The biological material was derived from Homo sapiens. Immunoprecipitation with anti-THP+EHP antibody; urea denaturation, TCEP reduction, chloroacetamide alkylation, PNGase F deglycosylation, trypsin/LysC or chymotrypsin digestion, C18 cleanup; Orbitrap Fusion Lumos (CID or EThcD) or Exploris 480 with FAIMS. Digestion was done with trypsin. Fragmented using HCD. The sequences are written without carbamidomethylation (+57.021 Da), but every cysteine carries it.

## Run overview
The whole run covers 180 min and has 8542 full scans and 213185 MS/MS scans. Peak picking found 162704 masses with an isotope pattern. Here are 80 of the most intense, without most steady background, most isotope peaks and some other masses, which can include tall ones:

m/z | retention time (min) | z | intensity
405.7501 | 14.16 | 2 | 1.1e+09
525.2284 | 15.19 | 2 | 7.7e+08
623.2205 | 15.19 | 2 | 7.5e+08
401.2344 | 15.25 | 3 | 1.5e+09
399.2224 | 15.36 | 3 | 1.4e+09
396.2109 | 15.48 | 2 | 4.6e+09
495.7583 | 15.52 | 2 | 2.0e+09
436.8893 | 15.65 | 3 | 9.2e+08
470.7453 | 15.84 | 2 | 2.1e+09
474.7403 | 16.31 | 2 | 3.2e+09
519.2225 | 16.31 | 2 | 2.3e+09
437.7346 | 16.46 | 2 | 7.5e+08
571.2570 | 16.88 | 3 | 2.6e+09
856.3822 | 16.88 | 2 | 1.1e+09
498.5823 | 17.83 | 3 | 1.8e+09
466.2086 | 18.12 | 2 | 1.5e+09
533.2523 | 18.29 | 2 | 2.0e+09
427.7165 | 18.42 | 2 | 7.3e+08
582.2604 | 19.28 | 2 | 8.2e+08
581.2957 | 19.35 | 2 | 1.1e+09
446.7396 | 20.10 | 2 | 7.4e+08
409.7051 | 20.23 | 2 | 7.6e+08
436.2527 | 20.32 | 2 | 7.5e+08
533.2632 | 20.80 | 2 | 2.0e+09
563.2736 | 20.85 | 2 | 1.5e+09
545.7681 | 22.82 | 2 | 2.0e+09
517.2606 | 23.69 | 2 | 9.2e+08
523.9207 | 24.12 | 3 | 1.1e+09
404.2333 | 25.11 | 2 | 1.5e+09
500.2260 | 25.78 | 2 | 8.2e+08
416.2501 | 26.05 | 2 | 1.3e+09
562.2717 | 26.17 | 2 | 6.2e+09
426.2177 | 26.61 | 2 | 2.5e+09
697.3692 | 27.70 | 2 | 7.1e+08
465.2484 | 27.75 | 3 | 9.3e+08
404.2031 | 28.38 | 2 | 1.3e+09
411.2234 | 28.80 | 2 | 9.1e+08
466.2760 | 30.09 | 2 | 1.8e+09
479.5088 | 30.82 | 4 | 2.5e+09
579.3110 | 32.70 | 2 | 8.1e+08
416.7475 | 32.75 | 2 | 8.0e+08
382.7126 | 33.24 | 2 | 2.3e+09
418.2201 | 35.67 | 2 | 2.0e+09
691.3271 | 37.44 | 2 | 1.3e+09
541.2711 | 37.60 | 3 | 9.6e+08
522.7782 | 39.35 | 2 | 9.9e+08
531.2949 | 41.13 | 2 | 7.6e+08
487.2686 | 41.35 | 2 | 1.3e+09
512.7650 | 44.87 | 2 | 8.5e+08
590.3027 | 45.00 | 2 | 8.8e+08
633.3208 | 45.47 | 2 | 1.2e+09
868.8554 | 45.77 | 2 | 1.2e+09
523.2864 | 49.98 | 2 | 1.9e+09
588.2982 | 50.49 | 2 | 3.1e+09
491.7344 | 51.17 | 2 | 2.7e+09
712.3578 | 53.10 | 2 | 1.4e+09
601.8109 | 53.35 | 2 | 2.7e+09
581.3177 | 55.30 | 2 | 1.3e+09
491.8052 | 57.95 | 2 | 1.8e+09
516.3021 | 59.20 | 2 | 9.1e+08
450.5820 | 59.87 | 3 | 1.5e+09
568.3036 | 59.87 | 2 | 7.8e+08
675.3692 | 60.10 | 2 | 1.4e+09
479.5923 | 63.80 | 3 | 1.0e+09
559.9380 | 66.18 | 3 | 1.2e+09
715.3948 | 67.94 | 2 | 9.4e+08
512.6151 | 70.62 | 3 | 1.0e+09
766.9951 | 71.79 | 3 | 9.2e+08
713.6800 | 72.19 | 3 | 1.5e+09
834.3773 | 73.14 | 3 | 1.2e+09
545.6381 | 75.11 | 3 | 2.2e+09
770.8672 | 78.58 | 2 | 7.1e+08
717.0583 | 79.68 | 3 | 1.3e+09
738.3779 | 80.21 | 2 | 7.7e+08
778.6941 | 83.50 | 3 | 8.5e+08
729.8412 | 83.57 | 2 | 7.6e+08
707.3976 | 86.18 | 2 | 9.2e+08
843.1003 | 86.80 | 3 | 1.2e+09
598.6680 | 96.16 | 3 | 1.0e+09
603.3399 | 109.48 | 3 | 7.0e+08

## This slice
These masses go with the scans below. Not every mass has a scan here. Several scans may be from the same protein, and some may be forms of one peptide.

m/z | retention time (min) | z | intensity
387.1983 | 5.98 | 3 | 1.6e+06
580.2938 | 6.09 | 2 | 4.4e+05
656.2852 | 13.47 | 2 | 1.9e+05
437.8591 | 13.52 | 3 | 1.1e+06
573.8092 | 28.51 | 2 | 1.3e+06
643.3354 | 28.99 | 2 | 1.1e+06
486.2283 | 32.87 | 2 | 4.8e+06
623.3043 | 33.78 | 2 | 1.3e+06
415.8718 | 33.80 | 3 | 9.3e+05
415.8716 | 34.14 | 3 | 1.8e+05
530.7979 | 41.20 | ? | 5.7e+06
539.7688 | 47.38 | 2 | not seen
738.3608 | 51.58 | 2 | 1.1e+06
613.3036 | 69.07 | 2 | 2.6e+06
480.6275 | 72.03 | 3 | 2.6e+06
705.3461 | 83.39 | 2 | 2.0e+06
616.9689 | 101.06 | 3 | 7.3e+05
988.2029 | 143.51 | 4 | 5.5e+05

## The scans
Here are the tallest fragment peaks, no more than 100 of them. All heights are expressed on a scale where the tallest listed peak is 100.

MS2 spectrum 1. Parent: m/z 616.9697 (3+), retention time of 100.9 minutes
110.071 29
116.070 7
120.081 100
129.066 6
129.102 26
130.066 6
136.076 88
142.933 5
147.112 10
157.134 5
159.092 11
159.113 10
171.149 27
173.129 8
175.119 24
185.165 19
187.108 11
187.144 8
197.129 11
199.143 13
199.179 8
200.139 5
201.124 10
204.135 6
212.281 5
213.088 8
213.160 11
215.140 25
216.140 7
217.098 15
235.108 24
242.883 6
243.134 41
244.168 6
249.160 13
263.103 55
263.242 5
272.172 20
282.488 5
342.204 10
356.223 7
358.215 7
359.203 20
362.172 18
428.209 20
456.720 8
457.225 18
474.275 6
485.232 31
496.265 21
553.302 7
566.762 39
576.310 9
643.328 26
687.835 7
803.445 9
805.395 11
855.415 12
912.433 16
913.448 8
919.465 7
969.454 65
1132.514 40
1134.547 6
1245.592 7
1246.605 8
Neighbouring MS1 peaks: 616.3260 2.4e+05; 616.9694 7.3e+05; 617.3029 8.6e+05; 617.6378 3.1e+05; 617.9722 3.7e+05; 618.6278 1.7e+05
Proposed peptide: FDVLEIYGGPDFHSPR
P(correct): 99%
Annotation: {"y1 +R": 175.12, "y2 +P": 272.17, "y3 +S": 359.20, "y4 +H": 496.27, "y5 +F": 643.33, "y7 +PD": 855.42, "y7^2+": 428.21, "y8 +G": 912.43, "y8^2+": 456.72, "y9 +G": 969.45, "y9^2+": 485.23, "y10 +Y": 1132.51, "y10^2+": 566.76, "y11 +I": 1245.59, "y12^2+ +E": 687.84, "b2 +FD": 263.10, "b3 +V": 362.17, "b8-H2O": 919.47, "a2": 235.11, "internal VL-CO": 185.17, "internal PD": 213.09, "internal VL": 213.16, "internal LE-CO": 215.14, "internal LE": 243.13, "internal VLE": 342.20, "imm H": 110.07, "imm F": 120.08, "imm Y": 136.08, "y11 M+1": 1246.61}

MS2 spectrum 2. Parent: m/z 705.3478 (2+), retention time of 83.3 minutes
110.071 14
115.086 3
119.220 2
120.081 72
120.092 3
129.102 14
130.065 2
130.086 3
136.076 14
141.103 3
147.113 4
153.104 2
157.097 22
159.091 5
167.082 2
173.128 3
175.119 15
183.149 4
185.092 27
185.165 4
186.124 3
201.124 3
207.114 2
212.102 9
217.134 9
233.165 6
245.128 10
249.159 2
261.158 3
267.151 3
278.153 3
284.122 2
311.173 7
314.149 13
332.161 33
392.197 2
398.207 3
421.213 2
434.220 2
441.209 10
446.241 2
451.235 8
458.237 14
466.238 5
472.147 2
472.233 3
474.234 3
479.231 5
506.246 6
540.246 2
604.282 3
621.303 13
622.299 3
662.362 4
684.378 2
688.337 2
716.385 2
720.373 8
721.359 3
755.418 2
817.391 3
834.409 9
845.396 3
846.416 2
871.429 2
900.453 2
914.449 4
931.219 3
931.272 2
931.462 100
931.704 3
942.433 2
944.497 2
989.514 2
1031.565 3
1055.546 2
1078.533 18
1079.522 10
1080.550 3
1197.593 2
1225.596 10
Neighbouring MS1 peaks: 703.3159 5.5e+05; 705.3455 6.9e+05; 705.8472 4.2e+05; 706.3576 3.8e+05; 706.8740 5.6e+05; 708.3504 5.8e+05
Proposed peptide: SPFFPNVYPGER
P(correct): 99%
Annotation: {"y1 +R": 175.12, "y4 +PGE": 458.24, "y5 +Y": 621.30, "y6 +V": 720.37, "y7 +N": 834.41, "y8 +P": 931.46, "y8^2+": 466.24, "y9 +F": 1078.53, "y10 +F": 1225.60, "b2 +SP": 185.09, "b3 +F": 332.16, "b4 +F": 479.23, "y4-NH3": 441.21, "y5-NH3": 604.28, "y7-NH3": 817.39, "y8-NH3": 914.45, "b2-H2O": 167.08, "b3-H2O": 314.15, "a2": 157.10, "a4": 451.24, "internal PN": 212.10, "internal PF-CO": 217.13, "internal PF": 245.13, "internal PGE": 284.12, "internal PNV": 311.17, "internal PFF": 392.20, "internal PNVY": 474.23, "imm F": 120.08, "imm Y": 136.08}

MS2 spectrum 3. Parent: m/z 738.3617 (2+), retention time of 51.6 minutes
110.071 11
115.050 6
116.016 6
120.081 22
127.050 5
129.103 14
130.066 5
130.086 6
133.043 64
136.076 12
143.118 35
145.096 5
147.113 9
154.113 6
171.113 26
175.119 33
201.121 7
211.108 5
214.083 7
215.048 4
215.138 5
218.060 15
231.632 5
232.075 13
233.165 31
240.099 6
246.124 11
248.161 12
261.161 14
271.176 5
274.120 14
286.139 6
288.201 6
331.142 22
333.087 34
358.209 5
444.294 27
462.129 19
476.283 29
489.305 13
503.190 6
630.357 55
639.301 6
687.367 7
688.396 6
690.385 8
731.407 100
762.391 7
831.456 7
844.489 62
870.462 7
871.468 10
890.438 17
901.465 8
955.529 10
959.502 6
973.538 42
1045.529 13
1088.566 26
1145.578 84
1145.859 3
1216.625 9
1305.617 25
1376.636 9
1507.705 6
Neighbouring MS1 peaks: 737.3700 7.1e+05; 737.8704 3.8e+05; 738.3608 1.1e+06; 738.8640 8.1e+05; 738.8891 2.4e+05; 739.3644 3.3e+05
Proposed peptide: VACGDELTGEGVIR
P(correct): 99%
Annotation: {"y1 +R": 175.12, "y2 +I": 288.20, "y4 +GV": 444.29, "y6 +GE": 630.36, "y7 +T": 731.41, "y8 +L": 844.49, "y9 +E": 973.54, "y10 +D": 1088.57, "y11 +G": 1145.58, "y12 +C": 1305.62, "y13 +A": 1376.64, "b2 +VA": 171.11, "b3 +C": 331.14, "b5 +GD": 503.19, "y2-NH3": 271.18, "y9-H2O": 955.53, "a2": 143.12, "internal LT": 215.14, "internal CG": 218.06, "internal AC": 232.08, "internal EGV": 286.14, "internal CGD": 333.09, "internal CGDE": 462.13, "imm C(cam)": 133.04}

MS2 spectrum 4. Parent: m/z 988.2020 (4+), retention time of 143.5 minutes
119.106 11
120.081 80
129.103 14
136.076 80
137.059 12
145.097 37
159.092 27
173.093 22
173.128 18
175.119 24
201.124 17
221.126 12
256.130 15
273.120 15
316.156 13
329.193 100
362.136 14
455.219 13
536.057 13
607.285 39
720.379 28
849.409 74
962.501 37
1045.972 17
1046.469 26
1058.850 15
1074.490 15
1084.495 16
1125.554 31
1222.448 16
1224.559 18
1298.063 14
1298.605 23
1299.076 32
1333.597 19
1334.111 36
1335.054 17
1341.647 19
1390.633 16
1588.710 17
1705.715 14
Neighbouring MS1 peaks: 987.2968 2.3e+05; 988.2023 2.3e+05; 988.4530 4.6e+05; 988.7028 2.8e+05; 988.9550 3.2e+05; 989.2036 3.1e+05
Proposed peptide: ATTGN[Deamidated]TVNYTFLAFDLEHHIN[Deamidated]CSTDYLELYDGPR
P(correct): 40%
Alternative assignments: ATTGNTVN[Deamidated]YTFLAFDLEHHIN[Deamidated]CSTDYLELYDGPR 35%; something unlisted 25%
The peaks do not settle the modification site.
Annotation, taking the likeliest candidate: {"y1 +R": 175.12, "y3 +GP": 329.19, "y5 +YD": 607.29, "y6 +L": 720.38, "y7 +E": 849.41, "y8 +L": 962.50, "y9 +Y": 1125.55, "y11 +TD": 1341.65, "y13 +CS": 1588.71, "y17^2+": 1045.97, "y20^2+ +DLE": 1224.56, "y21^2+ +F": 1298.06, "y22^2+ +A": 1333.60, "b2 +AT": 173.09, "b3-H2O": 256.13, "a2": 145.10, "internal TV-CO": 173.13, "internal TV": 201.12, "imm F": 120.08, "imm Y": 136.08, "y17^2+ M+1": 1046.47}

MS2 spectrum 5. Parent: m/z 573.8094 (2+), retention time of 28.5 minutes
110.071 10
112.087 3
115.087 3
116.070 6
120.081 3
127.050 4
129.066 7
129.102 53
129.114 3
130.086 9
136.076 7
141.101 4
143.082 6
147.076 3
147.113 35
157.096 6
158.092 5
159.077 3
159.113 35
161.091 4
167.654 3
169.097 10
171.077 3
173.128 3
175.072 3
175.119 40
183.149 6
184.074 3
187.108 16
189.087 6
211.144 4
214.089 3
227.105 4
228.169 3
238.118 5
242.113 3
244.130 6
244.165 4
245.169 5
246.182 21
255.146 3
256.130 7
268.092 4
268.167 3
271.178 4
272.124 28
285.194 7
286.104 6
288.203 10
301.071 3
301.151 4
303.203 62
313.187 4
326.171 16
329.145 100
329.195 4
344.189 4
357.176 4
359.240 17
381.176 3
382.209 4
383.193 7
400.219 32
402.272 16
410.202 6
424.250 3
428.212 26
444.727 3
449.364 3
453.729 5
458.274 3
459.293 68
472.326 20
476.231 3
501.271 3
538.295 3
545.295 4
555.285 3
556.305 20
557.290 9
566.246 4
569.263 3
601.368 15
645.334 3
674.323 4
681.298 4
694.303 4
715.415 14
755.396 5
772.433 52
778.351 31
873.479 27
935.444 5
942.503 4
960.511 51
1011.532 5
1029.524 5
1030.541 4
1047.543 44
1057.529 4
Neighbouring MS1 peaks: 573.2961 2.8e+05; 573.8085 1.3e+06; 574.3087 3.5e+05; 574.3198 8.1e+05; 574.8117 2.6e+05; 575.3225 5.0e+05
Proposed peptide: VSSTGNELAIR
P(correct): 99%
Annotation: {"y1 +R": 175.12, "y2 +I": 288.20, "y3 +A": 359.24, "y4 +L": 472.33, "y5 +E": 601.37, "y6 +N": 715.42, "y7 +G": 772.43, "y8 +T": 873.48, "y9 +S": 960.51, "y10 +S": 1047.54, "b2 +VS": 187.11, "y1-NH3": 158.09, "y2-NH3": 271.18, "y9-H2O": 942.50, "y10-H2O": 1029.52, "b2-H2O": 169.10, "b3-H2O": 256.13, "b4-H2O": 357.18, "a2": 159.11, "internal NELA": 428.21, "imm R-NH3": 112.09, "imm R": 129.11}

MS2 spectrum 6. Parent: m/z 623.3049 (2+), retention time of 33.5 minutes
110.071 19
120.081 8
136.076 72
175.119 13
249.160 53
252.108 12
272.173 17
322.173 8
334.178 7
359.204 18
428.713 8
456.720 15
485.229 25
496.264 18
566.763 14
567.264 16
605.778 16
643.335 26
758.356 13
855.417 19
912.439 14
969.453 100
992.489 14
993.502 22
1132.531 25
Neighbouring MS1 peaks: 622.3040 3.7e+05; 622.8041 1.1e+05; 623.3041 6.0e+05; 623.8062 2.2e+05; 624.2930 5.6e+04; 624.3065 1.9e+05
Relative to scan 1, this peptide measures about 603.29 Da lighter. Recurring here: that scan's y5, y7, y8, y8^2+, y9, y9^2+, y10 and y10^2+.
Proposed peptide: IYGGPDFHSPR
P(correct): 99%
Annotation: {"y1 +R": 175.12, "y2 +P": 272.17, "y3 +S": 359.20, "y4 +H": 496.26, "y5 +F": 643.34, "y5^2+": 322.17, "y6 +D": 758.36, "y7 +P": 855.42, "y8 +G": 912.44, "y8^2+": 456.72, "y9 +G": 969.45, "y9^2+": 485.23, "y10 +Y": 1132.53, "y10^2+": 566.76, "b3 +IYG": 334.18, "a2": 249.16, "imm H": 110.07, "imm F": 120.08, "imm Y": 136.08, "y10^2+ M+1": 567.26}

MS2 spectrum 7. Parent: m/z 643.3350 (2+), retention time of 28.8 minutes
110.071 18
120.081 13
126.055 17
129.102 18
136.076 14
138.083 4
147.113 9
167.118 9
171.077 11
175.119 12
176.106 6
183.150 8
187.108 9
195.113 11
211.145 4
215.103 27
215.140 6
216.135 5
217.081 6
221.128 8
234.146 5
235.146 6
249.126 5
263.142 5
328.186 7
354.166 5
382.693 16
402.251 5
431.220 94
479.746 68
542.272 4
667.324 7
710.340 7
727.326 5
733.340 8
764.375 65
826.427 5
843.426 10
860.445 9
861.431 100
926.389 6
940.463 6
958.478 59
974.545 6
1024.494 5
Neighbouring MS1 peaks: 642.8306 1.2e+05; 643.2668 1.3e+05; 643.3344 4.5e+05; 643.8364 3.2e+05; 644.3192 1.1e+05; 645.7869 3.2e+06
Proposed peptide: VDLPPPGSTTSSK
P(correct): 99%
Annotation: {"y1 +K": 147.11, "y2 +S": 234.15, "y7": 667.32, "y8 +P": 764.38, "y8^2+": 382.69, "y9 +P": 861.43, "y9^2+": 431.22, "y10 +P": 958.48, "y10^2+": 479.75, "b2 +VD": 215.10, "b3 +L": 328.19, "y1-H2O": 129.10, "y2-H2O": 216.14, "y9-H2O": 843.43, "y10-H2O": 940.46, "a2": 187.11, "internal PP-CO": 167.12, "internal LP-CO": 183.15, "internal PP": 195.11, "internal LP": 211.15}

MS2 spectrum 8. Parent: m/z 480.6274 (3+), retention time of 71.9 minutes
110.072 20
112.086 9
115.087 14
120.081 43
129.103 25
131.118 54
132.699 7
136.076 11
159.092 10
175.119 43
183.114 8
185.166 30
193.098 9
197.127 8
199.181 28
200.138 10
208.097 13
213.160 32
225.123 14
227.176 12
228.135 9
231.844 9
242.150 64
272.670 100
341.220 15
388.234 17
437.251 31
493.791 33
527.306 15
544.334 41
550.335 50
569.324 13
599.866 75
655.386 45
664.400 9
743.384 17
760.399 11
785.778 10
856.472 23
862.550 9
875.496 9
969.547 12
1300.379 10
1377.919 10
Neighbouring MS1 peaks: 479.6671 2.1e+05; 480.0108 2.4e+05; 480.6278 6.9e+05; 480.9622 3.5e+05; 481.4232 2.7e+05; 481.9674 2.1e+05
Proposed peptide: LQVLLLTDGVGRR
P(correct): 99%
Annotation: {"y1 +R": 175.12, "y5": 544.33, "y5^2+": 272.67, "y7 +TD": 760.40, "y8^2+ +L": 437.25, "y9^2+ +L": 493.79, "y10^2+ +L": 550.34, "y11^2+ +V": 599.87, "b2 +LQ": 242.15, "b3 +V": 341.22, "y5-NH3": 527.31, "y7-NH3": 743.38, "y8-NH3": 856.47, "y9-NH3": 969.55, "y12-NH3^2+": 655.39, "b2-NH3": 225.12, "internal VL-CO": 185.17, "internal LL-CO": 199.18, "internal QV-CO": 200.14, "internal VL": 213.16, "internal LL": 227.18, "internal QV": 228.14, "imm R-NH3": 112.09}

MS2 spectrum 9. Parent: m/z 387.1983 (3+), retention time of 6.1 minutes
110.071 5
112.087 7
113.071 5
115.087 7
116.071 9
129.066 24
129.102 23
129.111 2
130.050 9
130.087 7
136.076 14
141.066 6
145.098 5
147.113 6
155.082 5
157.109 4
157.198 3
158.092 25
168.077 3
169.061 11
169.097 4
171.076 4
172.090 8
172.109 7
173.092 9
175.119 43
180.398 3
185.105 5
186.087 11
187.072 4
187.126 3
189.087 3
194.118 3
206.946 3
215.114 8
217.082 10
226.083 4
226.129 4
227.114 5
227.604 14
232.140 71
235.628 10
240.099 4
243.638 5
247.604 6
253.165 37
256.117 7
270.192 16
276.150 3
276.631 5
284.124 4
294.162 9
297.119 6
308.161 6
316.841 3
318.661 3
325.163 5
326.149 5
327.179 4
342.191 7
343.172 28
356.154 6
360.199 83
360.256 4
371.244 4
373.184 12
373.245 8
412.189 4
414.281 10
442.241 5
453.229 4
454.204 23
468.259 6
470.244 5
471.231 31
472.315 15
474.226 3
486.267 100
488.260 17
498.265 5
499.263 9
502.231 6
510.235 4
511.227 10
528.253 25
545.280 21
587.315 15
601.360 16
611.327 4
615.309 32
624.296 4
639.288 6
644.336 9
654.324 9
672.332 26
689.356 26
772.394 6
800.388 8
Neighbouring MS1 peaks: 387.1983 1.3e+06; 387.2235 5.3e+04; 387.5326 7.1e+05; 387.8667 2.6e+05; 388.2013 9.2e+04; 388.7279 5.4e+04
Proposed peptide: LRTDEGQQGR
P(correct): 99%
Annotation: {"y1 +R": 175.12, "y2 +G": 232.14, "y3 +Q": 360.20, "y4 +Q": 488.26, "y5 +G": 545.28, "b2 +LR": 270.19, "b3 +T": 371.24, "b4 +D": 486.27, "b4^2+": 243.64, "b5 +E": 615.31, "b5^2+": 308.16, "b6 +G": 672.33, "b7 +Q": 800.39, "y1-H2O": 157.11, "y1-NH3": 158.09, "y2-NH3": 215.11, "y3-H2O": 342.19, "y3-NH3": 343.17, "y3-NH3^2+": 172.09, "y4-H2O": 470.24, "y4-NH3": 471.23, "y5-NH3": 528.25, "b2-NH3": 253.17, "b4-H2O": 468.26, "b6-H2O": 654.32, "a5": 587.32, "a6": 644.34, "a7": 772.39, "internal EG-H2O": 169.06, "internal GQ": 186.09, "internal EG": 187.07, "internal TD-CO": 189.09, "internal TD": 217.08, "internal RTD": 373.18, "imm R-NH3": 112.09}

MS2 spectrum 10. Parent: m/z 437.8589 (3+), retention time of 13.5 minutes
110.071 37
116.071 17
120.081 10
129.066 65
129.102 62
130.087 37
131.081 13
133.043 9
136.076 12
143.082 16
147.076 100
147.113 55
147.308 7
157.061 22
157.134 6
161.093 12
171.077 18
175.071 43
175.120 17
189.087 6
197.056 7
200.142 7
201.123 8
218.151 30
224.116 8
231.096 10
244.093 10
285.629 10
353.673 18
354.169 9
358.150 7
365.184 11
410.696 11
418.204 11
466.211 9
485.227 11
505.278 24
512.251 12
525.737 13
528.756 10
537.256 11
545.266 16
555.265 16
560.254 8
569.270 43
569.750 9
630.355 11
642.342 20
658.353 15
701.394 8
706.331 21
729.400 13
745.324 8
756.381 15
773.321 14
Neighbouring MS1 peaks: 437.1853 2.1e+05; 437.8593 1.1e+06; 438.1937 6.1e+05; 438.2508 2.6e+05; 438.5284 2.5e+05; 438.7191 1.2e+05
Proposed peptide: SSSTENHGFM[Oxidation]AK
P(correct): 99%
Annotation: {"y1 +K": 147.11, "y2 +A": 218.15, "y3 +M[Oxidation]": 365.18, "y4 +F": 512.25, "y5 +G": 569.27, "y6 +H": 706.33, "y6^2+": 353.67, "y7^2+ +N": 410.70, "y9^2+ +TE": 525.74, "b2 +SS": 175.07, "y1-H2O": 129.10, "y1-NH3": 130.09, "y2-NH3": 201.12, "y5-CH4SO": 505.28, "y7-CH4SO": 756.38, "y8-H2O^2+": 466.21, "y10-H2O^2+": 560.25, "b2-H2O": 157.06, "b3-H2O": 244.09, "a2": 147.08, "internal ST-CO": 161.09, "internal ST-H2O": 171.08, "internal ST": 189.09, "internal TE": 231.10, "imm H": 110.07, "imm F": 120.08}

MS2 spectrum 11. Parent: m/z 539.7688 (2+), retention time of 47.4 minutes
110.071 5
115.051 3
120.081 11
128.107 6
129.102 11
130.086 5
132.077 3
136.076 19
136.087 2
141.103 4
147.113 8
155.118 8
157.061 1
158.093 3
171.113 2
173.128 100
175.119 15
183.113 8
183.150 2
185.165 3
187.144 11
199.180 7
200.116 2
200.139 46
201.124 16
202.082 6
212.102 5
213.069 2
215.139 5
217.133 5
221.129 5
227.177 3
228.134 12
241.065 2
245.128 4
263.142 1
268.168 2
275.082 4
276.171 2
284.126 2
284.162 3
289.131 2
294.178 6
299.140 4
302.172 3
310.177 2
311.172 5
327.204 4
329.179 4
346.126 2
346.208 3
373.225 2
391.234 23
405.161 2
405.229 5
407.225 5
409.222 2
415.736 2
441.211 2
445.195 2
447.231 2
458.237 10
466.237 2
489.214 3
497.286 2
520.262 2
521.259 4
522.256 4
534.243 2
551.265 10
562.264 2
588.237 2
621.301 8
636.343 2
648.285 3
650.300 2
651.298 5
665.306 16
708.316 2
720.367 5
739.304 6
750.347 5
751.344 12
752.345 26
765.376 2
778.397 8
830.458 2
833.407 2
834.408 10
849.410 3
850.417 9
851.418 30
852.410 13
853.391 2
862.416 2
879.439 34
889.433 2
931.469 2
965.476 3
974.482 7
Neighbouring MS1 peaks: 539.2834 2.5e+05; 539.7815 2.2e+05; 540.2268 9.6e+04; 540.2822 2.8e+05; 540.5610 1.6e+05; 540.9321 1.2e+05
Against scan 2, this peptide measures about 331.16 Da lighter. Recurring here: scan 2's y1, y6, y7, y8 and y8^2+.
Proposed peptide: FPNVYPGER
P(correct): 85%
Alternative assignments: something unlisted 15%
Annotation: {"y1 +R": 175.12, "y6": 720.37, "y7 +N": 834.41, "y8 +P": 931.47, "y8^2+": 466.24, "b2 +FP": 245.13, "b4 +NV": 458.24, "b5 +Y": 621.30, "y1-NH3": 158.09, "b4-NH3": 441.21, "a2": 217.13, "imm F": 120.08, "imm Y": 136.08}

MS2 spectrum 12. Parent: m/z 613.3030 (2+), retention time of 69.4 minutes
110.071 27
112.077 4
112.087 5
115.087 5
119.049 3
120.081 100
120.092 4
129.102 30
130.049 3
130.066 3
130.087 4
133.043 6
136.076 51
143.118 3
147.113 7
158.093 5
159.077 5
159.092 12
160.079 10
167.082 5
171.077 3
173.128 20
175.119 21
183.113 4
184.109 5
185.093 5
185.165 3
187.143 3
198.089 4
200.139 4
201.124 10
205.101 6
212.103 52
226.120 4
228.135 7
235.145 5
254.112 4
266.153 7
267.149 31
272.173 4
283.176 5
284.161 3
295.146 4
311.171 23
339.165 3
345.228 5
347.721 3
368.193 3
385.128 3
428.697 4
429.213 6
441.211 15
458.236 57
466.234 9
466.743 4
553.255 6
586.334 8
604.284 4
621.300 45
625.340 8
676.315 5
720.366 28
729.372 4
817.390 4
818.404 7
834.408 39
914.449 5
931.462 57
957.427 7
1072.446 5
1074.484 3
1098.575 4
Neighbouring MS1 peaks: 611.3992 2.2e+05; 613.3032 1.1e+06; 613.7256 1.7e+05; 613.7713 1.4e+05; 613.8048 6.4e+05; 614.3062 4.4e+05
Against scan 11, this peptide measures about 147.07 Da heavier. Recurring here: that scan's y1, y6, y7, y8 and y8^2+.
Proposed peptide: FFPNVYPGER
P(correct): 99%
Annotation: {"y1 +R": 175.12, "y4 +PGE": 458.24, "y5 +Y": 621.30, "y6 +V": 720.37, "y7 +N": 834.41, "y8 +P": 931.46, "y8^2+": 466.23, "b2 +FF": 295.15, "y1-NH3": 158.09, "y4-NH3": 441.21, "y7-NH3": 817.39, "a2": 267.15, "internal PN-CO": 184.11, "internal PN": 212.10, "internal PNV": 311.17, "imm R-NH3": 112.09, "imm F": 120.08, "imm Y": 136.08}

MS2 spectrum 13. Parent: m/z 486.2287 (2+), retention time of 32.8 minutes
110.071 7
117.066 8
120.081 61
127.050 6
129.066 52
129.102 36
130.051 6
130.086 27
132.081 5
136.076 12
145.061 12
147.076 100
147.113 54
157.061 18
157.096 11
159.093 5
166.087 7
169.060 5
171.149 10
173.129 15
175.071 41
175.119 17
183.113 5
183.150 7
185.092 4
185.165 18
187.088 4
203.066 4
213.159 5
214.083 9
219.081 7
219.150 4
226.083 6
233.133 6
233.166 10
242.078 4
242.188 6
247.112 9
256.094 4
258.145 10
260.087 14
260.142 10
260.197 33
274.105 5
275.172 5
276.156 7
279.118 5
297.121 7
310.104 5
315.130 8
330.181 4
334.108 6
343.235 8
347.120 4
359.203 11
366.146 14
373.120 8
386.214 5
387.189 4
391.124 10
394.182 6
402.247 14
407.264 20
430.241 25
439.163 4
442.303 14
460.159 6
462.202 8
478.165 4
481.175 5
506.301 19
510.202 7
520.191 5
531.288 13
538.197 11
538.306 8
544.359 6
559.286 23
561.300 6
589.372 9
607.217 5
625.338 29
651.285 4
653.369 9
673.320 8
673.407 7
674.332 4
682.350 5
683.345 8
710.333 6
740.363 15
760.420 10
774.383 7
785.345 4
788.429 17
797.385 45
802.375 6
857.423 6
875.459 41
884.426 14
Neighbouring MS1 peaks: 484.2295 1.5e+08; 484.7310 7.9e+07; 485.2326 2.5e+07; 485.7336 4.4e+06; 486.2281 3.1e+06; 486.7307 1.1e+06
Proposed peptide: SSGDSMFIK
P(correct): 99%
Annotation: {"y1 +K": 147.11, "y2 +I": 260.20, "y3 +F": 407.26, "y4 +M": 538.31, "y5 +S": 625.34, "y6 +D": 740.36, "y7 +G": 797.39, "y8 +S": 884.43, "b2 +SS": 175.07, "b4 +GD": 347.12, "y1-H2O": 129.10, "y1-NH3": 130.09, "y2-H2O": 242.19, "b2-H2O": 157.06, "b3-H2O": 214.08, "a2": 147.08, "internal SGD-H2O": 242.08, "internal SGD": 260.09, "internal DSM": 334.11, "internal SMF": 366.15, "internal DSMF": 481.18, "imm F": 120.08}
Apparently also in the isolation window: RTTAENEFVM[Oxidation]LK/3 at m/z 485.58, with b3 359.20, b4 430.24, y4 506.30, b5 559.29, y5 653.37

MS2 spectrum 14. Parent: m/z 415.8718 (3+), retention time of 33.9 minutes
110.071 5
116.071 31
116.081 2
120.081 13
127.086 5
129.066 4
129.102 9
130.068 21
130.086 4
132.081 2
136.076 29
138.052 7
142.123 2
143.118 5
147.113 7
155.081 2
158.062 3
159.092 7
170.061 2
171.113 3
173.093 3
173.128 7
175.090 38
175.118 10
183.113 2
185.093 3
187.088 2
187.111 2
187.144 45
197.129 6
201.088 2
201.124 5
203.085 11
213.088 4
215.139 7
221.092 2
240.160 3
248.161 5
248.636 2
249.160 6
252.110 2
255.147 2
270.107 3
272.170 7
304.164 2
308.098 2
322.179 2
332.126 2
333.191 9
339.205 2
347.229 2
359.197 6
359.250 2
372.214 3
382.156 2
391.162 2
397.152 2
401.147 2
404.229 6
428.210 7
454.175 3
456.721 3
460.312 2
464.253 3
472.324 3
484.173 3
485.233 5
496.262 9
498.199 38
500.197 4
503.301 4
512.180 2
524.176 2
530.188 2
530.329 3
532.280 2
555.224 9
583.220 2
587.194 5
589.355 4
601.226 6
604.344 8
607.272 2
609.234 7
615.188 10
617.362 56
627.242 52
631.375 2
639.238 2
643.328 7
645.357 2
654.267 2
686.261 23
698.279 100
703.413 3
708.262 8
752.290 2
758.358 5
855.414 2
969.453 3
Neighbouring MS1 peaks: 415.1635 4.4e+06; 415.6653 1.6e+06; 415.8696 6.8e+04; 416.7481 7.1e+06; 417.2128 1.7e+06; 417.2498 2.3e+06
The same neutral mass as scan 6, at another charge and at about the same time. Recurring here: scan 6's y3, y4, y5, y6, y7, y8^2+, y9 and y9^2+.
Proposed peptide: IYGGPDFHSPR
P(correct): 99%
Annotation: {"y1 +R": 175.12, "y2 +P": 272.17, "y3 +S": 359.20, "y4 +H": 496.26, "y4^2+": 248.64, "y5 +F": 643.33, "y6 +D": 758.36, "y7 +P": 855.41, "y7^2+": 428.21, "y8^2+ +G": 456.72, "y9 +G": 969.45, "y9^2+": 485.23, "y2-NH3": 255.15, "a2": 249.16, "imm H": 110.07, "imm F": 120.08, "imm Y": 136.08}

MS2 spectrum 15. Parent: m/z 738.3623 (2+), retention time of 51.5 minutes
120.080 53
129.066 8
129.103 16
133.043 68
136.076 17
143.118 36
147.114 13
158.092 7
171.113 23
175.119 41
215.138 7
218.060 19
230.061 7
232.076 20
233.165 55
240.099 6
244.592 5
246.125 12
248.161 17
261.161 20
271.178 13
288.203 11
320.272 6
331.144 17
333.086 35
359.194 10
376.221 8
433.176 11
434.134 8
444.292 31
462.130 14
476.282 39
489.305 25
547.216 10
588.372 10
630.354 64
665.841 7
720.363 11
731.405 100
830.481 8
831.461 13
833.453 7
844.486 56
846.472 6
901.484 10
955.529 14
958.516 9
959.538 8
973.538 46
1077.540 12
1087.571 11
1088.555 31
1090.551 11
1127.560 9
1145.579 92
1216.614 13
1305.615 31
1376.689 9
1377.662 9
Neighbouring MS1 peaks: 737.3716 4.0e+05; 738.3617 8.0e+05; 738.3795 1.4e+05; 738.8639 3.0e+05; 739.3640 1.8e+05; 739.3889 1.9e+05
The same precursor as scan 3 and at about the same time. Recurring here: that scan's y4, y6, y7, y8, y9, y10, y11 and y12.
Proposed peptide: VACGDELTGEGVIR
P(correct): 99%
Annotation: {"y1 +R": 175.12, "y2 +I": 288.20, "y4 +GV": 444.29, "y6 +GE": 630.35, "y7 +T": 731.41, "y8 +L": 844.49, "y9 +E": 973.54, "y10 +D": 1088.56, "y11 +G": 1145.58, "y12 +C": 1305.62, "b2 +VA": 171.11, "b3 +C": 331.14, "y1-NH3": 158.09, "y2-NH3": 271.18, "y9-H2O": 955.53, "y11-H2O": 1127.56, "a2": 143.12, "internal LT": 215.14, "internal CG": 218.06, "internal AC": 232.08, "internal CGD": 333.09, "internal CGDE": 462.13, "imm C(cam)": 133.04}

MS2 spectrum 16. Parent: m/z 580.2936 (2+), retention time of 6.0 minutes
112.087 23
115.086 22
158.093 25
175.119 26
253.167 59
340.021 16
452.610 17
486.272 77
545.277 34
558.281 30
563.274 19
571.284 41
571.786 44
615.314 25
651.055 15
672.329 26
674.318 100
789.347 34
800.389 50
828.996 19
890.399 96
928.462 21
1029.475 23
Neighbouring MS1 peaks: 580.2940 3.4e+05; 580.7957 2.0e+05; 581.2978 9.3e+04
The same neutral mass as scan 9, at another charge and at about the same time. Recurring here: scan 9's b4, b5, b6, b7, y1 and y5.
Proposed peptide: LRTDEGQQGR
P(correct): 99%
Annotation: {"y1 +R": 175.12, "y5": 545.28, "y6 +E": 674.32, "y7 +D": 789.35, "y8 +T": 890.40, "b4": 486.27, "b5 +E": 615.31, "b6 +G": 672.33, "b7 +Q": 800.39, "b8 +Q": 928.46, "y1-NH3": 158.09, "y9-NH3": 1029.48, "b2-NH3": 253.17, "precursor-H2O^2+": 571.28, "precursor-NH3^2+": 571.79, "imm R-NH3": 112.09}

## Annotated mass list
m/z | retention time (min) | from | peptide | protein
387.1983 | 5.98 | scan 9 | LRTDEGQQGR | CUBN
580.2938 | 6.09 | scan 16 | LRTDEGQQGR | CUBN
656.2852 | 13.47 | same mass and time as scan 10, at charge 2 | SSSTENHGFM[Oxidation]AK | CUBN
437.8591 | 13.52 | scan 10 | SSSTENHGFM[Oxidation]AK | CUBN
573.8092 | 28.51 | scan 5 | VSSTGNELAIR | CUBN
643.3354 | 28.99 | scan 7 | VDLPPPGSTTSSK | CUBN
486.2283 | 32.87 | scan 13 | SSGDSMFIK | CUBN
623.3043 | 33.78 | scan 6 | IYGGPDFHSPR | CUBN
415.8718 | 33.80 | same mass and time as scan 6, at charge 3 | IYGGPDFHSPR | CUBN
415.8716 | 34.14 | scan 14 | IYGGPDFHSPR | CUBN
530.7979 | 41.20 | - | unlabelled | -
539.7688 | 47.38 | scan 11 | FPNVYPGER | CUBN
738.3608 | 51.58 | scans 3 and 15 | VACGDELTGEGVIR | CUBN
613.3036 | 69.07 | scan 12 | FFPNVYPGER | CUBN
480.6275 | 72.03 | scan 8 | LQVLLLTDGVGRR | CUBN
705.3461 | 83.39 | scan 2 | SPFFPNVYPGER | CUBN
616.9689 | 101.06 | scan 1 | FDVLEIYGGPDFHSPR | CUBN
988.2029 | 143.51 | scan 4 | ATTGN[Deamidated]TVNYTFLAFDLEHHIN[Deamidated]CSTDYLELYDGPR (only a guess) | CUBN, if the peptide is right

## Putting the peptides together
- Scans 1, 2, 3, 5, 6, 7, 8, 9, 10, 11, 12, 13, 14, 15 and 16: 12 peptides of Cubilin (CUBN, O60494). These scans cover residues 815-840, 913-924, 1250-1268, 1353-1378, 1446-1461 and 1477-1487 of its 3623 residues. Scan 4 may belong here too.